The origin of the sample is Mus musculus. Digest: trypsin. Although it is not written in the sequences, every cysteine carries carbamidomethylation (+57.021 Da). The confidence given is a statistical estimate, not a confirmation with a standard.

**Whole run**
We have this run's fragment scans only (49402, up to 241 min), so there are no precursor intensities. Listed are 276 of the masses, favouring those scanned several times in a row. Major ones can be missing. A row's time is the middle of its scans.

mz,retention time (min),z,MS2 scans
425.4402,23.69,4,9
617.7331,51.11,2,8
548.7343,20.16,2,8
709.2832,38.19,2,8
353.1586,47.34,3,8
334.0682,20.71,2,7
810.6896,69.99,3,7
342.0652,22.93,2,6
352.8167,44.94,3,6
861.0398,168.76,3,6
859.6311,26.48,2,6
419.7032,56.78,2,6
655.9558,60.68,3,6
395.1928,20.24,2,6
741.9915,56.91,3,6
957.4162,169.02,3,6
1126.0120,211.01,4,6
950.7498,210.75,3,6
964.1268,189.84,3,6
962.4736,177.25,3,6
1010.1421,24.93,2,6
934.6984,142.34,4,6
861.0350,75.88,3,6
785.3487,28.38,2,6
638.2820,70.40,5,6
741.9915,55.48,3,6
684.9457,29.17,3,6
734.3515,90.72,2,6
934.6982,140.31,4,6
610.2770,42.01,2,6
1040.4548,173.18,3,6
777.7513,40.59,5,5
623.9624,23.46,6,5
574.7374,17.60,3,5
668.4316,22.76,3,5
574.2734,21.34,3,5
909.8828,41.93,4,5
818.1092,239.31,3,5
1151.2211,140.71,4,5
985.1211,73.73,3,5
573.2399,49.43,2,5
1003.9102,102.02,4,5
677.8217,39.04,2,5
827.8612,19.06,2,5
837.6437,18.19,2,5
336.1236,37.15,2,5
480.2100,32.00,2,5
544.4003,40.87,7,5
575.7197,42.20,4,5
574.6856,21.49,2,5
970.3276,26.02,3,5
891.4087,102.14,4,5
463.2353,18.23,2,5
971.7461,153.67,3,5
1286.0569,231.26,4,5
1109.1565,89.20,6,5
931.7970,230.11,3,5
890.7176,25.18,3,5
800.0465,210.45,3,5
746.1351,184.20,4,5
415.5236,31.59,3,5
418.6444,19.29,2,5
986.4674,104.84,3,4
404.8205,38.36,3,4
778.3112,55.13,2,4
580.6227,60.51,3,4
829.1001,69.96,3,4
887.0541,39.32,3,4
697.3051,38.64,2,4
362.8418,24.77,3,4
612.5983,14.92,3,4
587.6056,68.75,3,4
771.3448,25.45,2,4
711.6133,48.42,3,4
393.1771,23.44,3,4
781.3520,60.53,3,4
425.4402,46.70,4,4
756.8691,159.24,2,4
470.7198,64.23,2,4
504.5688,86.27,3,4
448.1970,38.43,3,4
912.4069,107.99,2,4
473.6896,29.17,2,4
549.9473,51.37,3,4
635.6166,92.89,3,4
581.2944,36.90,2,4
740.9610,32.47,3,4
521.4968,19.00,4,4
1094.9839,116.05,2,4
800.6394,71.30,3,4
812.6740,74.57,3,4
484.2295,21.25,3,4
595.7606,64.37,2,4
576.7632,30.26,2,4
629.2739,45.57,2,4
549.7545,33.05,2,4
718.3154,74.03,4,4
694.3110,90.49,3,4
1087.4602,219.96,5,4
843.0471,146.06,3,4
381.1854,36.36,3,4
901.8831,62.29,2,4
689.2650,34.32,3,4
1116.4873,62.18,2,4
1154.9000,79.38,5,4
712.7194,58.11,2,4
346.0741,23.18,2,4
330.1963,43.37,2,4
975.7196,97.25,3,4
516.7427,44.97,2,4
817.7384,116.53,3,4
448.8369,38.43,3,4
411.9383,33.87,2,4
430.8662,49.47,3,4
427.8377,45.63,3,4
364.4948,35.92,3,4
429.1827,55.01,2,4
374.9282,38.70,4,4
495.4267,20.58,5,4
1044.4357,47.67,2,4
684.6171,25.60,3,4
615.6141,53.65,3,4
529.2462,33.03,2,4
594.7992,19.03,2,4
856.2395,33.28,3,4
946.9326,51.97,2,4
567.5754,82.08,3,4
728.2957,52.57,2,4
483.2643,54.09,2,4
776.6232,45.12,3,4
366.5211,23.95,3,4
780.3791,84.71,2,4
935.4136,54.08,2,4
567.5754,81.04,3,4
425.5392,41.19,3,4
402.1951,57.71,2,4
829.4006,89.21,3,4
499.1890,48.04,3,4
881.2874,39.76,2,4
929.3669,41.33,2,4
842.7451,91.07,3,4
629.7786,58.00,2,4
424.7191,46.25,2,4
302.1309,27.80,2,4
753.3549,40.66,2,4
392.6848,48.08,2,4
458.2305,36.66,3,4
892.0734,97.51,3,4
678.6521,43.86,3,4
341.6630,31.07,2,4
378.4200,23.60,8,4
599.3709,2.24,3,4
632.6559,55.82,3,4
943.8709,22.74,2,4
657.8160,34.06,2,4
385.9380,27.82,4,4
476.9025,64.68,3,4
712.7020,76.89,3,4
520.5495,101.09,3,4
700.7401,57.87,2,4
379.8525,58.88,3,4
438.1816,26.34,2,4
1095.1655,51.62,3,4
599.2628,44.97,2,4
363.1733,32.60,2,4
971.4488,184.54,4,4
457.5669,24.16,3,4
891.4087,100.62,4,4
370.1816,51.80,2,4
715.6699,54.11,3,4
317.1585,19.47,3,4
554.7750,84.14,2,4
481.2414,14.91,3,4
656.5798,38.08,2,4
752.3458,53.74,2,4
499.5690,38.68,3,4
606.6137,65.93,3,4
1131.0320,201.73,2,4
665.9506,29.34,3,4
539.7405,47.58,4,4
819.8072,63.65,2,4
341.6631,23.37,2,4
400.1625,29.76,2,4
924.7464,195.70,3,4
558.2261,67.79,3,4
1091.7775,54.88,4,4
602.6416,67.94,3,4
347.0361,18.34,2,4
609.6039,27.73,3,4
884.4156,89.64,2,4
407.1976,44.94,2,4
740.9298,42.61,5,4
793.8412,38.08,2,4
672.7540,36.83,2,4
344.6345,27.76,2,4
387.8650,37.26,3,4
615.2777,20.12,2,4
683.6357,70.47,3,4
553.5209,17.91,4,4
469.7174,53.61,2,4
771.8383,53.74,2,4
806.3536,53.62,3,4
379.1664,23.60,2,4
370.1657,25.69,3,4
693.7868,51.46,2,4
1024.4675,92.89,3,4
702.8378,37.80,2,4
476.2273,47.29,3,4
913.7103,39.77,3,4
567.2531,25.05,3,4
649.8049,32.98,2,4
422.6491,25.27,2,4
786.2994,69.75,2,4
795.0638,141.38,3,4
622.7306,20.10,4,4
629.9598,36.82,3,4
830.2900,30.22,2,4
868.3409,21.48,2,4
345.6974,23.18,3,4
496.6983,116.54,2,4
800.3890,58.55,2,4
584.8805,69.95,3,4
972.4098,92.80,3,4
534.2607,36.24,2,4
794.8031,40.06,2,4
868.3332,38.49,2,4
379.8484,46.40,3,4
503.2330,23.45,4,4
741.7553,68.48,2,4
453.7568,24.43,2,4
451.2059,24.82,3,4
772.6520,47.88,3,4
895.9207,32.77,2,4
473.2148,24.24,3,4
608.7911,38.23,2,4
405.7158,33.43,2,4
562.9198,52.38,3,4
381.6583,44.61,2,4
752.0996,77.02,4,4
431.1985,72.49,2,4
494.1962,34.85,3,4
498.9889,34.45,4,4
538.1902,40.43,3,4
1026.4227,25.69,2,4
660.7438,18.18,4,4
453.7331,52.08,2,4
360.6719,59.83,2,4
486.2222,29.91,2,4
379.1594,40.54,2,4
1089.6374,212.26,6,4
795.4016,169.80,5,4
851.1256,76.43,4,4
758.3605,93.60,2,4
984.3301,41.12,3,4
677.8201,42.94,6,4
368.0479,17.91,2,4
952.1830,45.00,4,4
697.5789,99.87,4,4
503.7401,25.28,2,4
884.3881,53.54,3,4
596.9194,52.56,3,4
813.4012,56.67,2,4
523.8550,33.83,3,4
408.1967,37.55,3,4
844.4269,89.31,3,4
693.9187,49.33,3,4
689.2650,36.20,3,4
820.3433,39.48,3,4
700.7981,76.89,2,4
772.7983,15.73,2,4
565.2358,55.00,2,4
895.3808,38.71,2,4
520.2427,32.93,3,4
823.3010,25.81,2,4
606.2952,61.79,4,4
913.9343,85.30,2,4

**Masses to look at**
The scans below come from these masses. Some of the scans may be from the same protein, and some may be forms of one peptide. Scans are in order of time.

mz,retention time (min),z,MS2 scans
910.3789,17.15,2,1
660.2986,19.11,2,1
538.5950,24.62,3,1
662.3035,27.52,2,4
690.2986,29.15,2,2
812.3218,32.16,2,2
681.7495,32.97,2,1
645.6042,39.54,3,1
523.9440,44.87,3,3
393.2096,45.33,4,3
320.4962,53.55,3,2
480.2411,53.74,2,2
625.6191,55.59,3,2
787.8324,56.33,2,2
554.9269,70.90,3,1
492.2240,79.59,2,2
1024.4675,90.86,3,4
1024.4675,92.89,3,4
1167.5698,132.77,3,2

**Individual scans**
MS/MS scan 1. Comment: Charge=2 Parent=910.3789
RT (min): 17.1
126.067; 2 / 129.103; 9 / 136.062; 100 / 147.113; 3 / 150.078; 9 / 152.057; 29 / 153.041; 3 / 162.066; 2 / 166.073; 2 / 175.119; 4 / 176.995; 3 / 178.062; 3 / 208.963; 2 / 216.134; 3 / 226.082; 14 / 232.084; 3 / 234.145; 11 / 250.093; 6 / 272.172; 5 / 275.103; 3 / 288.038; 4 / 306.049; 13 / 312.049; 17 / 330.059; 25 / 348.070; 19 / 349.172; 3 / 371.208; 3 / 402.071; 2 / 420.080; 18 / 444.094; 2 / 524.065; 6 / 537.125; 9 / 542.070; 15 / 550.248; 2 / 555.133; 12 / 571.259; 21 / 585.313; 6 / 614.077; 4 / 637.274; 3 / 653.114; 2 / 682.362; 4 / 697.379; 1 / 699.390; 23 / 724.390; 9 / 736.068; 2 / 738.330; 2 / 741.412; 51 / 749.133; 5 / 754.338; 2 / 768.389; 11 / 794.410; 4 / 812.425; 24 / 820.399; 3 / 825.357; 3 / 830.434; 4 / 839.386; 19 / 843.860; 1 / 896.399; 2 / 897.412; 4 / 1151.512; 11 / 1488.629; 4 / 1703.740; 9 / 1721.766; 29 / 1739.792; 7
Labelled peaks: 129.103 [y1-H2O+], 147.113 [y1+], 216.134 [y2-H2O+], 234.145 [y2+], 349.172 [y3+], 550.248 [y5+], 571.259 [b6-H3PO4+], 637.274 [y6+], 738.330 [y7+], 825.357 [y8+], 896.399 [y9+], 897.412 [b10-H3PO4+], 1151.512 [y12+], 1488.629 [b16-H3PO4+]
Putative peptide: SSGRNS[Phospho]PSAASTSSNDSK - 45% / S[Phospho]SGRNSPSAASTSSNDSK - 35% / SS[Phospho]GRNSPSAASTSSNDSK - 5%
The site of the modification is ambiguous.
Source protein: Arginine-glutamic acid dipeptide repeats protein (Rere, Q80TZ9)

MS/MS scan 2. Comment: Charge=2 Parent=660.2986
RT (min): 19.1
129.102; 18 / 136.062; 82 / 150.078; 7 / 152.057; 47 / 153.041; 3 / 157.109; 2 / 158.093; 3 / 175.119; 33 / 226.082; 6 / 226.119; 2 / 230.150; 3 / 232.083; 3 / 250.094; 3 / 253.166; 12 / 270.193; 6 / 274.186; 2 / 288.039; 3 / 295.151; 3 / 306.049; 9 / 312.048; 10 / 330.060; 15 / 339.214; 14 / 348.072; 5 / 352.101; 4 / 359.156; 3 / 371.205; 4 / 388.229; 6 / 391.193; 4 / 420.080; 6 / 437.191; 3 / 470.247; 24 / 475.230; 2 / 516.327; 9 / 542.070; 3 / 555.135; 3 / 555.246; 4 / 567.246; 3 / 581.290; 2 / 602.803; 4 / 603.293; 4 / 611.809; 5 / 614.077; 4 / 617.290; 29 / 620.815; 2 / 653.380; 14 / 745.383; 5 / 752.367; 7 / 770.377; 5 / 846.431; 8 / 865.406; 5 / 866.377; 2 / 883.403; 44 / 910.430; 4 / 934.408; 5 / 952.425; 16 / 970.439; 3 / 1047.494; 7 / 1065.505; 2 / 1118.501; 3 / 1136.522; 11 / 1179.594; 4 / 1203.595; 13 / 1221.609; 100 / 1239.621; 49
Labelled peaks: 157.109 [y1-H2O+], 158.093 [y1-NH3+], 175.119 [y1+], 253.166 [b2-NH3+], 270.193 [b2+], 295.151 [y2-NH3+], 339.214 [b3-H3PO4+], 359.156 [b6-H2O++], 437.191 [b3+], 470.247 [y4+], 752.367 [b7-H3PO4+], 866.377 [y8-NH3+], 883.403 [y8+], 910.430 [b9-H3PO4+], 952.425 [y9-H3PO4+], 1047.494 [b10-H3PO4+]
Putative peptide: LRS[Phospho]PSNDSAHR - 99%
Source protein: Zinc finger CCCH domain-containing protein 13 (Zc3h13, E9Q784)

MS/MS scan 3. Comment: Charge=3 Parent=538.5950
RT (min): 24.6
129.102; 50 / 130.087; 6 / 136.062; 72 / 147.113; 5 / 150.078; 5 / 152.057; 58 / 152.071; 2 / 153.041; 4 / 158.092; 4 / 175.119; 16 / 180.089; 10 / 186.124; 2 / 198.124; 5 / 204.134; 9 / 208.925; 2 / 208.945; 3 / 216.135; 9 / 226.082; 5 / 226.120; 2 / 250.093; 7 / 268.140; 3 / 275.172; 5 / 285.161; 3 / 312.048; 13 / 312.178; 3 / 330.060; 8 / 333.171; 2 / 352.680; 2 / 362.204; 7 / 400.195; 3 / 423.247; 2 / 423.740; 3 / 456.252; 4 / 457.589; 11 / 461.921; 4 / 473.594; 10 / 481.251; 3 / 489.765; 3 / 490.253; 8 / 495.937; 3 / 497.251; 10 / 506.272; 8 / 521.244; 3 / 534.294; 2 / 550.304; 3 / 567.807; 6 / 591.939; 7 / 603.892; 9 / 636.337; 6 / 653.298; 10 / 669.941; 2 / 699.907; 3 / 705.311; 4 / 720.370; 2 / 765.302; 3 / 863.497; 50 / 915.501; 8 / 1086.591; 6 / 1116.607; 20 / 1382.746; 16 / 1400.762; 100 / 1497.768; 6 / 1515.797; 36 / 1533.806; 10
Labelled peaks: 158.092 [y1-NH3+], 175.119 [y1+], 226.082 [b2-H2O+], 400.195 [b3+], 423.740 [y7-NH3++], 497.251 [b4+], 636.337 [y5-NH3+], 653.298 [b6-H3PO4+], 863.497 [y7+], 1116.607 [y10-H3PO4+], 1400.762 [y12-H3PO4+]
Putative peptide: DQRPSS[Phospho]PIRHQGR - 70% / DQRPS[Phospho]SPIRHQGR - 20%
The site of the modification is ambiguous.
Source protein: Zinc finger CCCH domain-containing protein 13 (Zc3h13, E9Q784)

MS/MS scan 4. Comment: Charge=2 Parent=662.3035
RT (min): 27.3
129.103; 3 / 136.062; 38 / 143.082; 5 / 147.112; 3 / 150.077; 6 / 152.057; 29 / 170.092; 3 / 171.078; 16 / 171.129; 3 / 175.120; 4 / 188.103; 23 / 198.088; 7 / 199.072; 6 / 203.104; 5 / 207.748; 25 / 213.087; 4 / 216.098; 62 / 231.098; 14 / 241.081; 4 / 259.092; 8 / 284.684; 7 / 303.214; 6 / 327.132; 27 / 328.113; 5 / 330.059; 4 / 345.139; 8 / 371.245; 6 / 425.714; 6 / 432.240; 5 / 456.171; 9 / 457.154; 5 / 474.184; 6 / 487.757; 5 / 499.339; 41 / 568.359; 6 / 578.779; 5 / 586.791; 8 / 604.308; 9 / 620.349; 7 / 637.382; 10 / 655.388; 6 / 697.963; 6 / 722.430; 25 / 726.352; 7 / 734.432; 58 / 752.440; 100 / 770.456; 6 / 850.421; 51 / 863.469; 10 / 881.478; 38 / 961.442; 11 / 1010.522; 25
Labelled peaks: 129.103 [y1-H2O+], 147.112 [y1+], 188.103 [a2+], 198.088 [b2-H2O+], 199.072 [b2-NH3+], 203.104 [int. TE-CO], 213.087 [int. TE-H2O], 216.098 [b2+], 231.098 [int. TE], 241.081 [int. EE-H2O], 259.092 [int. EE], 284.684 [y5-H3PO4++], 303.214 [y2+], 327.132 [b3-H2O+], 328.113 [b3-NH3+], 345.139 [b3+], 425.714 [y7++], 456.171 [b4-H2O+], 457.154 [b4-NH3+], 474.184 [b4+], 499.339 [y4+], 568.359 [y5-H3PO4+], 655.388 [y6-H3PO4+], 752.440 [y7-H3PO4+], 850.421 [y7+], 881.478 [y8-H3PO4+], 961.442 [y8-H2O+], 1010.522 [y9-H3PO4+]
Putative peptide: NTEEPSS[Phospho]PVRK - 99%
Source protein: Zinc finger CCCH domain-containing protein 13 (Zc3h13, E9Q784)

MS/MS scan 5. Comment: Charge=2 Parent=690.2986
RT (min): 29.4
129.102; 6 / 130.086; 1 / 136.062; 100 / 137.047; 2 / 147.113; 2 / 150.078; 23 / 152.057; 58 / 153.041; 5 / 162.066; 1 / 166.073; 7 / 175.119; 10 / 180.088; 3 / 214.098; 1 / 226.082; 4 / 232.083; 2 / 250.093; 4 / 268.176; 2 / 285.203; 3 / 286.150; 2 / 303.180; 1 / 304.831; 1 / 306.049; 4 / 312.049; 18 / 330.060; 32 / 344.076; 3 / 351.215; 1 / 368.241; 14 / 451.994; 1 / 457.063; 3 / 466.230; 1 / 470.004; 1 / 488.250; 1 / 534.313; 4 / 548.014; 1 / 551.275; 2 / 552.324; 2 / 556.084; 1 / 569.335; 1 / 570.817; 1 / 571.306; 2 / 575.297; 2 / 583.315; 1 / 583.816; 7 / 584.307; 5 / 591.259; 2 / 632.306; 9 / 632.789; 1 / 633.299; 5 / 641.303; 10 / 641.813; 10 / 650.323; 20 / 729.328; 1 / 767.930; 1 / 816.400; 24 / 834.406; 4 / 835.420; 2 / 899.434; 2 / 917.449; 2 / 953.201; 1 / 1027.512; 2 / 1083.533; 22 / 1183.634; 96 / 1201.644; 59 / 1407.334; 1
Labelled peaks: 175.119 [y1+], 268.176 [b2-NH3+], 285.203 [b2+], 286.150 [y2-NH3+], 303.180 [y2+], 368.241 [b3-H3PO4+], 632.306 [y5-H2O+], 633.299 [y5-NH3+], 641.303 [prec-H3PO4++], 650.323 [y5+], 816.400 [y7-H3PO4+]
Putative peptide: KRT[Phospho]PS[Phospho]PSYQR - 95%
Source protein: Zinc finger CCCH domain-containing protein 13 (Zc3h13, E9Q784)

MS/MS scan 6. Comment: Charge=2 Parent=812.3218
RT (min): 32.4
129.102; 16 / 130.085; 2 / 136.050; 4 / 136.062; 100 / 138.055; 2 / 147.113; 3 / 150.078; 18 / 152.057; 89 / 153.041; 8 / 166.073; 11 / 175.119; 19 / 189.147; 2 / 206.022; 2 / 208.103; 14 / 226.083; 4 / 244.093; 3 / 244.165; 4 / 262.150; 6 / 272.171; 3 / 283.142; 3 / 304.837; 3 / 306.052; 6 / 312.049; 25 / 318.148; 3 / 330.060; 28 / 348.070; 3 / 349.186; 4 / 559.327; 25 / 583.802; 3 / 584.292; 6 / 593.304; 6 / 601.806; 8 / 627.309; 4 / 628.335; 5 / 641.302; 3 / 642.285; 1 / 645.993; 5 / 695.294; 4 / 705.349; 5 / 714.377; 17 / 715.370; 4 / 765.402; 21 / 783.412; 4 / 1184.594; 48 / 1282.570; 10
Labelled peaks: 175.119 [y1+], 244.093 [b3-H3PO4+], 262.150 [y2+], 283.142 [int. PGQ], 349.186 [y3+], 559.327 [y5+], 628.335 [y6-H3PO4+], 765.402 [y7-H3PO4+], 1184.594 [y11-H3PO4+], 1282.570 [y11+]
Putative peptide: S[Phospho]SSPGQHHS[Phospho]PLSSR - 45% / SSS[Phospho]PGQHHS[Phospho]PLSSR - 40% / SS[Phospho]SPGQHHS[Phospho]PLSSR - 5%
The site of the modification is ambiguous.
Source protein: Zinc finger CCCH domain-containing protein 13 (Zc3h13, E9Q784)

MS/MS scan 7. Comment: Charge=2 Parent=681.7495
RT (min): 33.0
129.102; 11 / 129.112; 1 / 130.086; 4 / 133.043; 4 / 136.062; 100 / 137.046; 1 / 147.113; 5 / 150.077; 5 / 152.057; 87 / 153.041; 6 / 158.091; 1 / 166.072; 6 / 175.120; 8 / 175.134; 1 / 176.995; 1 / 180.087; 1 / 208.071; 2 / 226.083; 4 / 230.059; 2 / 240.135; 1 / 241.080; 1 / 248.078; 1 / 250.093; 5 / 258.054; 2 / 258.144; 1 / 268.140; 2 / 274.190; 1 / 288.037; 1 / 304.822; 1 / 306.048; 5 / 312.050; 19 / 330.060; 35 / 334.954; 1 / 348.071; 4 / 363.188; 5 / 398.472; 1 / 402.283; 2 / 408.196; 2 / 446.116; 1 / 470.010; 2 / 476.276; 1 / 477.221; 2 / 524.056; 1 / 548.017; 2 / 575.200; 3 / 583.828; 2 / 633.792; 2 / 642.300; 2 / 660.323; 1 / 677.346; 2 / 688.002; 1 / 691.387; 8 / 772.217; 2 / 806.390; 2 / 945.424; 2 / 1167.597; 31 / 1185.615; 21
Labelled peaks: 129.102 [y1-H2O+], 130.086 [y1-NH3+], 133.043 [a1+], 147.113 [y1+], 258.054 [b2-NH3+], 258.144 [y2-H2O+], 363.188 [y3+], 476.276 [y4+], 660.323 [y6-NH3+], 677.346 [y6+], 806.390 [y7+]
Putative peptide: CNS[Phospho]DESNLSEK - 90%
Source protein: B-cell lymphoma/leukemia 10 (Bcl10, Q9Z0H7)

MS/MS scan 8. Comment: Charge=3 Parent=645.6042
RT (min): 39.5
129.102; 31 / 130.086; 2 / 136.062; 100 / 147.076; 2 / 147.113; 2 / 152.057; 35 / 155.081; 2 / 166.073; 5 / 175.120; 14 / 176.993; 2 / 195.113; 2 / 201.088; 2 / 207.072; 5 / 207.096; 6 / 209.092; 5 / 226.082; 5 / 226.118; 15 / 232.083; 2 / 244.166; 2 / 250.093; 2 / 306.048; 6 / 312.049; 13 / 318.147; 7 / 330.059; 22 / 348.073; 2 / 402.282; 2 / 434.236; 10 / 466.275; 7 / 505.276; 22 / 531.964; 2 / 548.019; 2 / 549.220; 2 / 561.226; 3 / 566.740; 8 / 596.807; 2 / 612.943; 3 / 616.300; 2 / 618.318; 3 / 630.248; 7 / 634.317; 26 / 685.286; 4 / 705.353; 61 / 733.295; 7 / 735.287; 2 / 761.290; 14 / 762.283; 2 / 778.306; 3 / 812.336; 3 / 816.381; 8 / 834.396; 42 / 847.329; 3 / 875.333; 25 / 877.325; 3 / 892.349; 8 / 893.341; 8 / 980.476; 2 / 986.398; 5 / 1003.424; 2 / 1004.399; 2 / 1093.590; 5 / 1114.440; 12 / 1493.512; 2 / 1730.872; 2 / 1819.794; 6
Labelled peaks: 147.076 [a2+], 175.120 [y1+], 201.088 [int. EA], 434.236 [y4+], 505.276 [y5+], 561.226 [b5+], 566.740 [b10-H3PO4++], 612.943 [prec-H3PO4+++], 616.300 [y6-H2O+], 630.248 [b6-H3PO4+], 634.317 [y6+], 705.353 [y7+], 761.290 [b7-H3PO4+], 816.381 [y8-H2O+], 834.396 [y8+], 875.333 [b8-H3PO4+], 1003.424 [b9-H3PO4+]
Putative peptide: SSDRDS[Phospho]MNKEAEATGTR - 95%
Source protein: Ankyrin repeat and SAM domain-containing protein 1A (Anks1a, P59672)

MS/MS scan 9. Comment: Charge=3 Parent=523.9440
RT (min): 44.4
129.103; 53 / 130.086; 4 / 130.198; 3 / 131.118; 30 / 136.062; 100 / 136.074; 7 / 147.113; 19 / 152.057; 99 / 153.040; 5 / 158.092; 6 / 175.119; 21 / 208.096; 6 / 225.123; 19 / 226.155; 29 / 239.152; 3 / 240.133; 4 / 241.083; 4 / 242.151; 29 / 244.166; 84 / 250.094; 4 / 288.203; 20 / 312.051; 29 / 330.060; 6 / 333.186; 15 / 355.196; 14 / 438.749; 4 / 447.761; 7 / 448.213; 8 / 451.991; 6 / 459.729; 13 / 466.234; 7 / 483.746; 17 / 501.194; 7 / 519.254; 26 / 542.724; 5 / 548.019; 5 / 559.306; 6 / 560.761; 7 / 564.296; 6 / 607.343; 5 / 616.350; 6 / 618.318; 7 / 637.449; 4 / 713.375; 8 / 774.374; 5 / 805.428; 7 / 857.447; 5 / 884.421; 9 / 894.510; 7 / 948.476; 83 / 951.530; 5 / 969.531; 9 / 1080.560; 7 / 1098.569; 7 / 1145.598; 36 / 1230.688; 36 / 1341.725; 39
Labelled peaks: 129.103 [y1-H2O+], 130.086 [y1-NH3+], 147.113 [y1+], 225.123 [b2-NH3+], 226.155 [y2-H2O+], 242.151 [b2+], 244.166 [y2+], 355.196 [y3-H2O+], 438.749 [y7-H2O++], 447.761 [y7++], 559.306 [y10-H3PO4++], 894.510 [y7+], 951.530 [y8+], 1230.688 [y11-H3PO4+]
Putative peptide: LQLS[Phospho]PGHKQKEPK - 99%
Source protein: Neutrophil cytosol factor 2 (Ncf2, O70145)

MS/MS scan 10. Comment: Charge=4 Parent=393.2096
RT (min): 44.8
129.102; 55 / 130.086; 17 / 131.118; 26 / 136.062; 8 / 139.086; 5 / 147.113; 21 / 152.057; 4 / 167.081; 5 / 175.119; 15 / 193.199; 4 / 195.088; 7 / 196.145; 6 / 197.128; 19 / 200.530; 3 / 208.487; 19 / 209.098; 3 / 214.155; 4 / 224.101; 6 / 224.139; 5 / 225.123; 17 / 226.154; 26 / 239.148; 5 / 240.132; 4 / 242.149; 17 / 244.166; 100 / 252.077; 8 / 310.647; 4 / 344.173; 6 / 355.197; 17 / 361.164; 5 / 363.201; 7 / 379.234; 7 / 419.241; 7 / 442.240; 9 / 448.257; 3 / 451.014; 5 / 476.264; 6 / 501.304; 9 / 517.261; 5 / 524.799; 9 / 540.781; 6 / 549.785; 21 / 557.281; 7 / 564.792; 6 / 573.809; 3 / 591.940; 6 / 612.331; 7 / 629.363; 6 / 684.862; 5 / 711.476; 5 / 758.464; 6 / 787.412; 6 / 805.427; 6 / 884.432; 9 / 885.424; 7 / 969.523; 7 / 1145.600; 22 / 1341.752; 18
Same neutral mass as scan 9, at another charge and at about the same time. Shared peaks include scan 9's b2+, y1+ and y2+.
Labelled peaks: 129.102 [y1-H2O+], 130.086 [y1-NH3+], 147.113 [y1+], 214.155 [a2+], 224.139 [b2-H2O+], 225.123 [b2-NH3+], 226.154 [y2-H2O+], 242.149 [b2+], 244.166 [y2+], 355.197 [y3-H2O+], 379.234 [y6++], 501.304 [y4+], 524.799 [y9++], 612.331 [y5-NH3+], 629.363 [y5+]
Putative peptide: LQLS[Phospho]PGHKQKEPK - 99%
Source protein: Neutrophil cytosol factor 2 (Ncf2, O70145)

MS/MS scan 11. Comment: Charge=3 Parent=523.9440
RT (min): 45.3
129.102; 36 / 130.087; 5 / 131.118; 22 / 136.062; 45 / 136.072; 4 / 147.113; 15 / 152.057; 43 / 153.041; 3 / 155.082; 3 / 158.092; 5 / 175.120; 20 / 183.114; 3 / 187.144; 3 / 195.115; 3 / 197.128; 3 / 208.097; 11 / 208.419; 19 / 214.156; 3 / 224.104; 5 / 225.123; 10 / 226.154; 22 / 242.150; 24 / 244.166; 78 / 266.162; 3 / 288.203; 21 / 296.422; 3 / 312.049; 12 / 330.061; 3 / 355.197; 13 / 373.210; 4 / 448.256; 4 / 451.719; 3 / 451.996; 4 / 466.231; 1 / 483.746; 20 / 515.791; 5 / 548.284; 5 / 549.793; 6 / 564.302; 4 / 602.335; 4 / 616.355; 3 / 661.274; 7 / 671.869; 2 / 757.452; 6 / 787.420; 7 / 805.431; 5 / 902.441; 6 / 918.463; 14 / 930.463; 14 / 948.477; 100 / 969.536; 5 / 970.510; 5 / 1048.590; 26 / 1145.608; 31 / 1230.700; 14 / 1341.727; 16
Same precursor as scan 9. Recurring here: scan 9's b2+, y1+ and y2+.
Labelled peaks: 129.102 [y1-H2O+], 130.087 [y1-NH3+], 147.113 [y1+], 214.156 [a2+], 225.123 [b2-NH3+], 226.154 [y2-H2O+], 242.150 [b2+], 244.166 [y2+], 355.197 [y3-H2O+], 373.210 [y3+], 515.791 [y9-H2O++], 757.452 [y6+], 1048.590 [y9+], 1230.700 [y11-H3PO4+]
Putative peptide: LQLS[Phospho]PGHKQKEPK - 99%
Source protein: Neutrophil cytosol factor 2 (Ncf2, O70145)

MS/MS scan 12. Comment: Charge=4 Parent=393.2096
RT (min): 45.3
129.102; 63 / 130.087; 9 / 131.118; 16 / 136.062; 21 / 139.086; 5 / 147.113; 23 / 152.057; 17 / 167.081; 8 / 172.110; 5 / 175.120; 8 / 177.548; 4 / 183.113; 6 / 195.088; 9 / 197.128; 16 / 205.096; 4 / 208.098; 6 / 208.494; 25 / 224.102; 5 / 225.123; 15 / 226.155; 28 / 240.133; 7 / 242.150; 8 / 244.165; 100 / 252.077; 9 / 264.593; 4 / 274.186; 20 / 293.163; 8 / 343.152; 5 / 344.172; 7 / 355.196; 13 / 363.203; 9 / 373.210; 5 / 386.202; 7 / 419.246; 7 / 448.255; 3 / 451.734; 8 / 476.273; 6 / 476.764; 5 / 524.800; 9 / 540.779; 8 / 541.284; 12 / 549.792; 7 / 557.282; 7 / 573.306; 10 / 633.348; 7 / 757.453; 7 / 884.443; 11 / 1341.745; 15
The same precursor as scan 10 and at about the same time. The peaks in common include that scan's b2+, y1+, y2+ and y9++.
Labelled peaks: 129.102 [y1-H2O+], 130.087 [y1-NH3+], 147.113 [y1+], 225.123 [b2-NH3+], 226.155 [y2-H2O+], 242.150 [b2+], 244.165 [y2+], 355.196 [y3-H2O+], 373.210 [y3+], 386.202 [int. QKE], 476.273 [y8++], 524.800 [y9++], 757.453 [y6+]
Putative peptide: LQLS[Phospho]PGHKQKEPK - 99%
Source protein: Neutrophil cytosol factor 2 (Ncf2, O70145)

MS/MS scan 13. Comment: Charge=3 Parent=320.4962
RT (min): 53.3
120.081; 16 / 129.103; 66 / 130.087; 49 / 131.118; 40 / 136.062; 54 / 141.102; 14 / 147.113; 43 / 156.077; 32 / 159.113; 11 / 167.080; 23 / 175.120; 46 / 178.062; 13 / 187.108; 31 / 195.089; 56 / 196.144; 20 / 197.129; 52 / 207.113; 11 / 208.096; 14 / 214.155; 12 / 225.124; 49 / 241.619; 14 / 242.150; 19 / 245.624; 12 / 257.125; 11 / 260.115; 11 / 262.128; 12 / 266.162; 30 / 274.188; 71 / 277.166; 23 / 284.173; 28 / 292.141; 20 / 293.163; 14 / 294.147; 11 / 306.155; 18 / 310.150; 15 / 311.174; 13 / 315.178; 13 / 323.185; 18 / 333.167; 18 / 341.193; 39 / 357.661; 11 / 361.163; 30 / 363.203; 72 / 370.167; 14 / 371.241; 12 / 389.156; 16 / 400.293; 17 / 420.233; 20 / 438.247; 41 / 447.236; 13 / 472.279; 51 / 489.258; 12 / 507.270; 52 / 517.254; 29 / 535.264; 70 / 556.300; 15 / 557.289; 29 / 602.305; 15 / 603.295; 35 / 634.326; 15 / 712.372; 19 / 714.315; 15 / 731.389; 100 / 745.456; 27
Against scan 9, this peptide measures about 610.34 Da lighter. Recurring here: scan 9's b2+ and y1+. Moved by the same mass: that scan's y7+ to 284.173 (y2+ here), y8+ to 341.193 (y3+ here).
Labelled peaks: 129.103 [y1-H2O+], 130.087 [y1-NH3+], 147.113 [y1+], 214.155 [a2+], 225.124 [b2-NH3+], 242.150 [b2+], 266.162 [y2-H2O+], 284.173 [y2+], 323.185 [y3-H2O+], 341.193 [y3+], 420.233 [y4-H2O+], 438.247 [y4+], 507.270 [y5-H3PO4+]
Putative peptide: LQLS[Phospho]PGHK - 99%
Source protein: Neutrophil cytosol factor 2 (Ncf2, O70145)

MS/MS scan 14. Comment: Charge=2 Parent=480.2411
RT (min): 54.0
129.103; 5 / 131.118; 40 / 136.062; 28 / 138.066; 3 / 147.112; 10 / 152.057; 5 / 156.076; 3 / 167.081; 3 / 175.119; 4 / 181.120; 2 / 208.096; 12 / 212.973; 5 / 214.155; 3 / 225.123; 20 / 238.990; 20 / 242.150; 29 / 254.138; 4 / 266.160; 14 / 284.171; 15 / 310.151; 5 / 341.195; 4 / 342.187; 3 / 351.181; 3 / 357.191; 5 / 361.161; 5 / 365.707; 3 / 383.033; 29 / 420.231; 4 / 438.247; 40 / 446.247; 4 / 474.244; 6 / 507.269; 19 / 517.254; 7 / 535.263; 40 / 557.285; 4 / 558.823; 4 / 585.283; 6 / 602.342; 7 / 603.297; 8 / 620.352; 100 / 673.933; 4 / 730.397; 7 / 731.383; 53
Same neutral mass as scan 13, at another charge. Shared peaks include scan 13's b2+, y1+, y2+, y3+ and y4+.
Labelled peaks: 129.103 [y1-H2O+], 147.112 [y1+], 214.155 [a2+], 225.123 [b2-NH3+], 242.150 [b2+], 254.138 [y5-H3PO4++], 266.160 [y2-H2O+], 284.171 [y2+], 341.195 [y3+], 438.247 [y4+], 507.269 [y5-H3PO4+], 620.352 [y6-H3PO4+]
Putative peptide: LQLS[Phospho]PGHK - 99%
Source protein: Neutrophil cytosol factor 2 (Ncf2, O70145)

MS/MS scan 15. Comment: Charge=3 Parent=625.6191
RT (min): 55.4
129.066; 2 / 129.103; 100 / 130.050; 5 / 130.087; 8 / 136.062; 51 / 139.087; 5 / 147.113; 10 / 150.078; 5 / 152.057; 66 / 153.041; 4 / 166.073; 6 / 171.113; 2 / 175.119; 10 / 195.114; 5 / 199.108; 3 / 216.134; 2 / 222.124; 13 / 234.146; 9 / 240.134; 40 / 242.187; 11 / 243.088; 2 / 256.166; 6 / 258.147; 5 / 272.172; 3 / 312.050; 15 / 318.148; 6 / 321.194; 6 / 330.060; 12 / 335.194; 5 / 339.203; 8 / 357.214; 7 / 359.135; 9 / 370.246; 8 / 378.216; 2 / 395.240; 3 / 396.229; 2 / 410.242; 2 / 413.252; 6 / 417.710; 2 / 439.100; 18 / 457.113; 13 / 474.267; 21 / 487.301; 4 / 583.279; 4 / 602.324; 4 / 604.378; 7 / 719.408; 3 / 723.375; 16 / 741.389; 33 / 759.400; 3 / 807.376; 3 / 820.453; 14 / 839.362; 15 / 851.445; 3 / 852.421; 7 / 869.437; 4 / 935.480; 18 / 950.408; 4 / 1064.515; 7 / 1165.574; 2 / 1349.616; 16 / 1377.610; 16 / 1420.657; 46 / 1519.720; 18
Labelled peaks: 129.103 [y1-H2O+], 130.087 [y1-NH3+], 147.113 [y1+], 216.134 [y2-H2O+], 234.146 [y2+], 240.134 [b2-H2O+], 258.147 [b2+], 335.194 [y3+], 339.203 [b3-H2O+], 357.214 [b3+], 410.242 [b4-H2O+], 604.378 [y5+], 719.408 [y6+], 820.453 [y7+], 935.480 [y8+], 1064.515 [y9+], 1165.574 [y10+], 1349.616 [y12-H3PO4+], 1420.657 [y13-H3PO4+], 1519.720 [y14-H3PO4+]
Putative peptide: EKVAS[Phospho]DTEDTDRITSK - 95%
Source protein: Arginine-glutamic acid dipeptide repeats protein (Rere, Q80TZ9)

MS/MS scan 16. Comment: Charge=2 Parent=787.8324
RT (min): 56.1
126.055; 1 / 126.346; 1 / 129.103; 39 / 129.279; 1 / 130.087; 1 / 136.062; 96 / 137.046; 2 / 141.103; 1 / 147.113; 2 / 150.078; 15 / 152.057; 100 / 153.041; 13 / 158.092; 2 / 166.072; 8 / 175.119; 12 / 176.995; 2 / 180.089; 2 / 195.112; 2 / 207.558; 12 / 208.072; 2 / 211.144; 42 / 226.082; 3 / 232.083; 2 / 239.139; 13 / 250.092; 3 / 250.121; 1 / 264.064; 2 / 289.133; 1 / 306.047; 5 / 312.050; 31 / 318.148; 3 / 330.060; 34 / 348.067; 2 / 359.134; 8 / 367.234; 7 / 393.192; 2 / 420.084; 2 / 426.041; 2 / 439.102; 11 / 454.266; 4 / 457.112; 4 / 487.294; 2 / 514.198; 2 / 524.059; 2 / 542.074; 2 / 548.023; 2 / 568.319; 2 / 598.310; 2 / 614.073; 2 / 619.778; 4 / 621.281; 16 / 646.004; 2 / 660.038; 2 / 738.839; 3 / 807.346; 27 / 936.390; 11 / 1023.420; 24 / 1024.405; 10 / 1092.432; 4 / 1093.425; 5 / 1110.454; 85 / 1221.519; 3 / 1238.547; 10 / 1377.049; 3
Labelled peaks: 158.092 [y1-NH3+], 175.119 [y1+], 239.139 [b2-H3PO4+], 289.133 [y2-NH3+], 367.234 [b3-H3PO4+], 393.192 [y3+], 454.266 [b4-H3PO4+], 619.778 [y12++], 621.281 [y6+], 738.839 [prec-H3PO4++], 807.346 [y8+], 936.390 [y9+], 1023.420 [y10+], 1093.425 [y11-NH3+], 1110.454 [y11+], 1221.519 [y12-NH3+], 1238.547 [y12+]
Putative peptide: [Acetyl]-T[Phospho]LKSSEGEGGNSMR - 99%
Source protein: 55 kDa erythrocyte membrane protein (Mpp1, P70290)

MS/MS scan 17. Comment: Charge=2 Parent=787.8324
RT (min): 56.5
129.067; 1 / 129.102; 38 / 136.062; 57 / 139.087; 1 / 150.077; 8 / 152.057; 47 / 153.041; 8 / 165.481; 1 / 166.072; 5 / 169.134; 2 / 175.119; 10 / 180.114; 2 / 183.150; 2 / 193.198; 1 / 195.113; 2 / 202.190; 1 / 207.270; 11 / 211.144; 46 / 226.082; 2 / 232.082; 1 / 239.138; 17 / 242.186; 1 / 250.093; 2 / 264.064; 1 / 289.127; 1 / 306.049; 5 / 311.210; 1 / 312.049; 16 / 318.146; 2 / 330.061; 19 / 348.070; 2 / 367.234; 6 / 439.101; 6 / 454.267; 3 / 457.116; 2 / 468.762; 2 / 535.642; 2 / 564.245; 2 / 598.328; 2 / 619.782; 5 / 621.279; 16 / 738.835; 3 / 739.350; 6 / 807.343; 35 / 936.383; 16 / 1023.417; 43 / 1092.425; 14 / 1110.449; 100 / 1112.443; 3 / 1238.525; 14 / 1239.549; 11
Same precursor as scan 16 and at about the same time. The peaks in common include that scan's y1+, y6+, y8+, y9+, y10+, y11+ and y12++.
Labelled peaks: 175.119 [y1+], 239.138 [b2-H3PO4+], 242.186 [int. LK], 367.234 [b3-H3PO4+], 454.267 [b4-H3PO4+], 619.782 [y12++], 621.279 [y6+], 738.835 [prec-H3PO4++], 807.343 [y8+], 936.383 [y9+], 1023.417 [y10+], 1092.425 [y11-H2O+], 1110.449 [y11+]
Putative peptide: [Acetyl]-T[Phospho]LKSSEGEGGNSMR - 99%
Source protein: 55 kDa erythrocyte membrane protein (Mpp1, P70290)

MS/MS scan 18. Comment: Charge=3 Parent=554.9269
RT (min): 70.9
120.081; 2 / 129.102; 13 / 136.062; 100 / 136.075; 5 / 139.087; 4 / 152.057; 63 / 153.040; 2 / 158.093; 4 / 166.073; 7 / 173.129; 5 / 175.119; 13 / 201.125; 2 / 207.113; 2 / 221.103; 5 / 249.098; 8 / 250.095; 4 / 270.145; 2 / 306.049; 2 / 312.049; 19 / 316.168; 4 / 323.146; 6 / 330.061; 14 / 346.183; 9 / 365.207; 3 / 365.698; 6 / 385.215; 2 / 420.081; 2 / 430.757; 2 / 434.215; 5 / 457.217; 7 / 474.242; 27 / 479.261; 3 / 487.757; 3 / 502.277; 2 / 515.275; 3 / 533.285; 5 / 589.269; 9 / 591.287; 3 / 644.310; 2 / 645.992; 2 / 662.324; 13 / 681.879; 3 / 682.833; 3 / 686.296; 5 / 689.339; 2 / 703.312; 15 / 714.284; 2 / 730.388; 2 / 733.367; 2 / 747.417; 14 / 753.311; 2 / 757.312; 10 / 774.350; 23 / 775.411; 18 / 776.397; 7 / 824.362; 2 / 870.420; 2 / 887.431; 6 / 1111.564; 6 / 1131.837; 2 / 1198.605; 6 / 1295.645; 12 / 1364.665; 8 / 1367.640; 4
Labelled peaks: 158.093 [y1-NH3+], 173.129 [a2+], 175.119 [y1+], 201.125 [b2+], 270.145 [b3-H3PO4+], 316.168 [y5++], 487.757 [y8++], 591.287 [b6-H3PO4+], 682.833 [y12-H3PO4++], 1111.564 [y9+], 1198.605 [y10+], 1295.645 [y11+], 1364.665 [y12-H3PO4+]
Putative peptide: SLS[Phospho]PSHLTEDRQGR - 90%
Source protein: Zinc finger CCCH domain-containing protein 13 (Zc3h13, E9Q784)

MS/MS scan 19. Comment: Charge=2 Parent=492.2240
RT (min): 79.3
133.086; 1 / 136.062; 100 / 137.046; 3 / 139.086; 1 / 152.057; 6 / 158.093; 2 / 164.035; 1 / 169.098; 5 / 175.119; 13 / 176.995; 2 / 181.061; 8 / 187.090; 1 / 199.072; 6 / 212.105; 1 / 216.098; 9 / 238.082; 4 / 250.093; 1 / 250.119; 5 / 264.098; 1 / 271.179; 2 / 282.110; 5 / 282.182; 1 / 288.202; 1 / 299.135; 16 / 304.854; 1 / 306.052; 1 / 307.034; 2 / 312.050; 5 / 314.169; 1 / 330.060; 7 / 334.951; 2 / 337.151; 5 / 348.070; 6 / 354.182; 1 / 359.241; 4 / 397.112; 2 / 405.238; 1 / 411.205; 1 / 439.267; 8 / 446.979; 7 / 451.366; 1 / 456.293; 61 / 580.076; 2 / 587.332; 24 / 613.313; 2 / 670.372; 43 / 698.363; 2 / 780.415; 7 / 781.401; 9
Labelled peaks: 158.093 [y1-NH3+], 169.098 [int. PA], 175.119 [y1+], 199.072 [b2-NH3+], 216.098 [b2+], 271.179 [y2-NH3+], 282.182 [int. PAL], 288.202 [y2+], 299.135 [b3-H3PO4+], 359.241 [y3+], 397.112 [b3+], 439.267 [y4-NH3+], 456.293 [y4+], 587.332 [y5+], 670.372 [y6-H3PO4+]
Putative peptide: SQT[Phospho]MPALR - 99%
Source protein: Dedicator of cytokinesis protein 11 (Dock11, A2AF47)

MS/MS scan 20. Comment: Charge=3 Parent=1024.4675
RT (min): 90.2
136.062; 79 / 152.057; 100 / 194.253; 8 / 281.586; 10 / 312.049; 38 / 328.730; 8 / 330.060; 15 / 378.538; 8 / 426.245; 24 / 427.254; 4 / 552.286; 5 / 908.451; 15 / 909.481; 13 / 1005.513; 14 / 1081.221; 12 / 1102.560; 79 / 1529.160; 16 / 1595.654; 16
Labelled peaks: 426.245 [y4+], 908.451 [y9+], 1005.513 [y10+], 1102.560 [y11+]
Putative peptide: IHPQSQPQEDTS[Phospho]PESDIPPPPNSSPPGR - 30% / IHPQS[Phospho]QPQEDTSPESDIPPPPNSSPPGR - 15% / IHPQSQPQEDTSPES[Phospho]DIPPPPNSSPPGR - 5% / IHPQSQPQEDT[Phospho]SPESDIPPPPNSSPPGR - 5% / none of these - 45%
The site of the modification is ambiguous.
Source protein: Neutrophil cytosol factor 2 (Ncf2, O70145), if the peptide is right

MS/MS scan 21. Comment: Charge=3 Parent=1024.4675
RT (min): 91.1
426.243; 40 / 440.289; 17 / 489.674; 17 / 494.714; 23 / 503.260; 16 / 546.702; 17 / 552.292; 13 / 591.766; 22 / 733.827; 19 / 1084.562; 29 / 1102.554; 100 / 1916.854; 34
Labelled peaks: 426.243 [y4+], 503.260 [y10++], 1084.562 [y11-H2O+], 1102.554 [y11+]
Putative peptide: IHPQSQPQEDTS[Phospho]PESDIPPPPNSSPPGR - 30% / IHPQS[Phospho]QPQEDTSPESDIPPPPNSSPPGR - 10% / IHPQSQPQEDTSPES[Phospho]DIPPPPNSSPPGR - 5% / IHPQSQPQEDTSPESDIPPPPNSS[Phospho]PPGR - 5% / none of these - 50%
The site of the modification is ambiguous.
Source protein: Neutrophil cytosol factor 2 (Ncf2, O70145), if the peptide is right

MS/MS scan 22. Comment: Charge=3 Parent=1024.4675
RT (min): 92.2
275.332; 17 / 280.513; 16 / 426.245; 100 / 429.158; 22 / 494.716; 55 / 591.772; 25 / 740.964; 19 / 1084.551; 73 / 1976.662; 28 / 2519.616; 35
Labelled peaks: 426.245 [y4+], 494.716 [y9++], 591.772 [y11++], 1084.551 [y11-H3PO4+]
Putative peptide: IHPQSQPQEDTSPESDIPPPPNSS[Phospho]PPGR - 50% / IHPQSQPQEDTSPESDIPPPPNS[Phospho]SPPGR - 10% / none of these - 40%
The site of the modification is ambiguous.
Source protein: Neutrophil cytosol factor 2 (Ncf2, O70145), if the peptide is right

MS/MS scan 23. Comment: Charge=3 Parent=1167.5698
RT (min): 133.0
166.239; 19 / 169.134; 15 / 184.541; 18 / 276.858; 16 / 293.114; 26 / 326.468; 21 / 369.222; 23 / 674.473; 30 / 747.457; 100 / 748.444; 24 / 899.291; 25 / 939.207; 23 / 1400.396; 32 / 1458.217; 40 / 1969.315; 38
Labelled peaks: 293.114 [b2+], 369.222 [y3+], 747.457 [y7+], 1458.217 [y25++]
Putative peptide: EYPVPSLPTRQS[Phospho]PLQNHLEDNEEPPALPPR - 40% / EYPVPS[Phospho]LPTRQSPLQNHLEDNEEPPALPPR - 10% / EYPVPSLPT[Phospho]RQSPLQNHLEDNEEPPALPPR - 5% / none of these - 45%
The site of the modification is ambiguous.
Source protein: Hematopoietic lineage cell-specific protein (Hcls1, P49710), if the peptide is right

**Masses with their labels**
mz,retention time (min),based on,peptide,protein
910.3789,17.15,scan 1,SSGRNS[Phospho]PSAASTSSNDSK (site uncertain),Rere
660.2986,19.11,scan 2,LRS[Phospho]PSNDSAHR,Zc3h13
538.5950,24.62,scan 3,DQRPSS[Phospho]PIRHQGR (site uncertain),Zc3h13
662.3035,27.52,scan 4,NTEEPSS[Phospho]PVRK,Zc3h13
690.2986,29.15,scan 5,KRT[Phospho]PS[Phospho]PSYQR,Zc3h13
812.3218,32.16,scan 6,S[Phospho]SSPGQHHS[Phospho]PLSSR (site uncertain),Zc3h13
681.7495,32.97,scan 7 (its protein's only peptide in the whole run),CNS[Phospho]DESNLSEK,Bcl10 (rests on one peptide)
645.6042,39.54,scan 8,SSDRDS[Phospho]MNKEAEATGTR,Anks1a
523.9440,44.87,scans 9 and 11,LQLS[Phospho]PGHKQKEPK,Ncf2
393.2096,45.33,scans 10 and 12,LQLS[Phospho]PGHKQKEPK,Ncf2
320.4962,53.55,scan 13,LQLS[Phospho]PGHK,Ncf2
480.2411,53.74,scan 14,LQLS[Phospho]PGHK,Ncf2
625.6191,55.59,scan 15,EKVAS[Phospho]DTEDTDRITSK,Rere
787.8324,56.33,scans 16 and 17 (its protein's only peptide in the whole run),[Acetyl]-T[Phospho]LKSSEGEGGNSMR,Mpp1 (rests on one peptide)
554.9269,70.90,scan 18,SLS[Phospho]PSHLTEDRQGR,Zc3h13
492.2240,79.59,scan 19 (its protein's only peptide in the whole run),SQT[Phospho]MPALR,Dock11 (rests on one peptide)
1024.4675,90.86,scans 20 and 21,IHPQSQPQEDTS[Phospho]PESDIPPPPNSSPPGR (only a guess),"Ncf2, if the peptide is right"
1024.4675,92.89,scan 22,IHPQSQPQEDTSPESDIPPPPNSS[Phospho]PPGR (only a guess),"Ncf2, if the peptide is right"
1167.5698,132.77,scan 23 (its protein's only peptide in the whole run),EYPVPSLPTRQS[Phospho]PLQNHLEDNEEPPALPPR (only a guess),"Hcls1, if the peptide is right (rests on one peptide)"

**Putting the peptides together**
- Scans 1 and 15: 2 peptides of Arginine-glutamic acid dipeptide repeats protein (Rere, Q80TZ9). These scans cover residues 608-625 and 652-667 of its 1558 residues.
- Scans 2, 3, 4, 5, 6 and 18: 6 peptides of Zinc finger CCCH domain-containing protein 13 (Zc3h13, E9Q784). These scans cover residues 104-114, 316-329, 351-360, 699-711, 951-964 and 1271-1281 of its 1729 residues.
- Scans 9, 10, 11, 12, 13 and 14: 2 peptides of Neutrophil cytosol factor 2 (Ncf2, O70145). These scans cover residues 329-341 of its 525 residues. Scans 20, 21 and 22 may belong here too.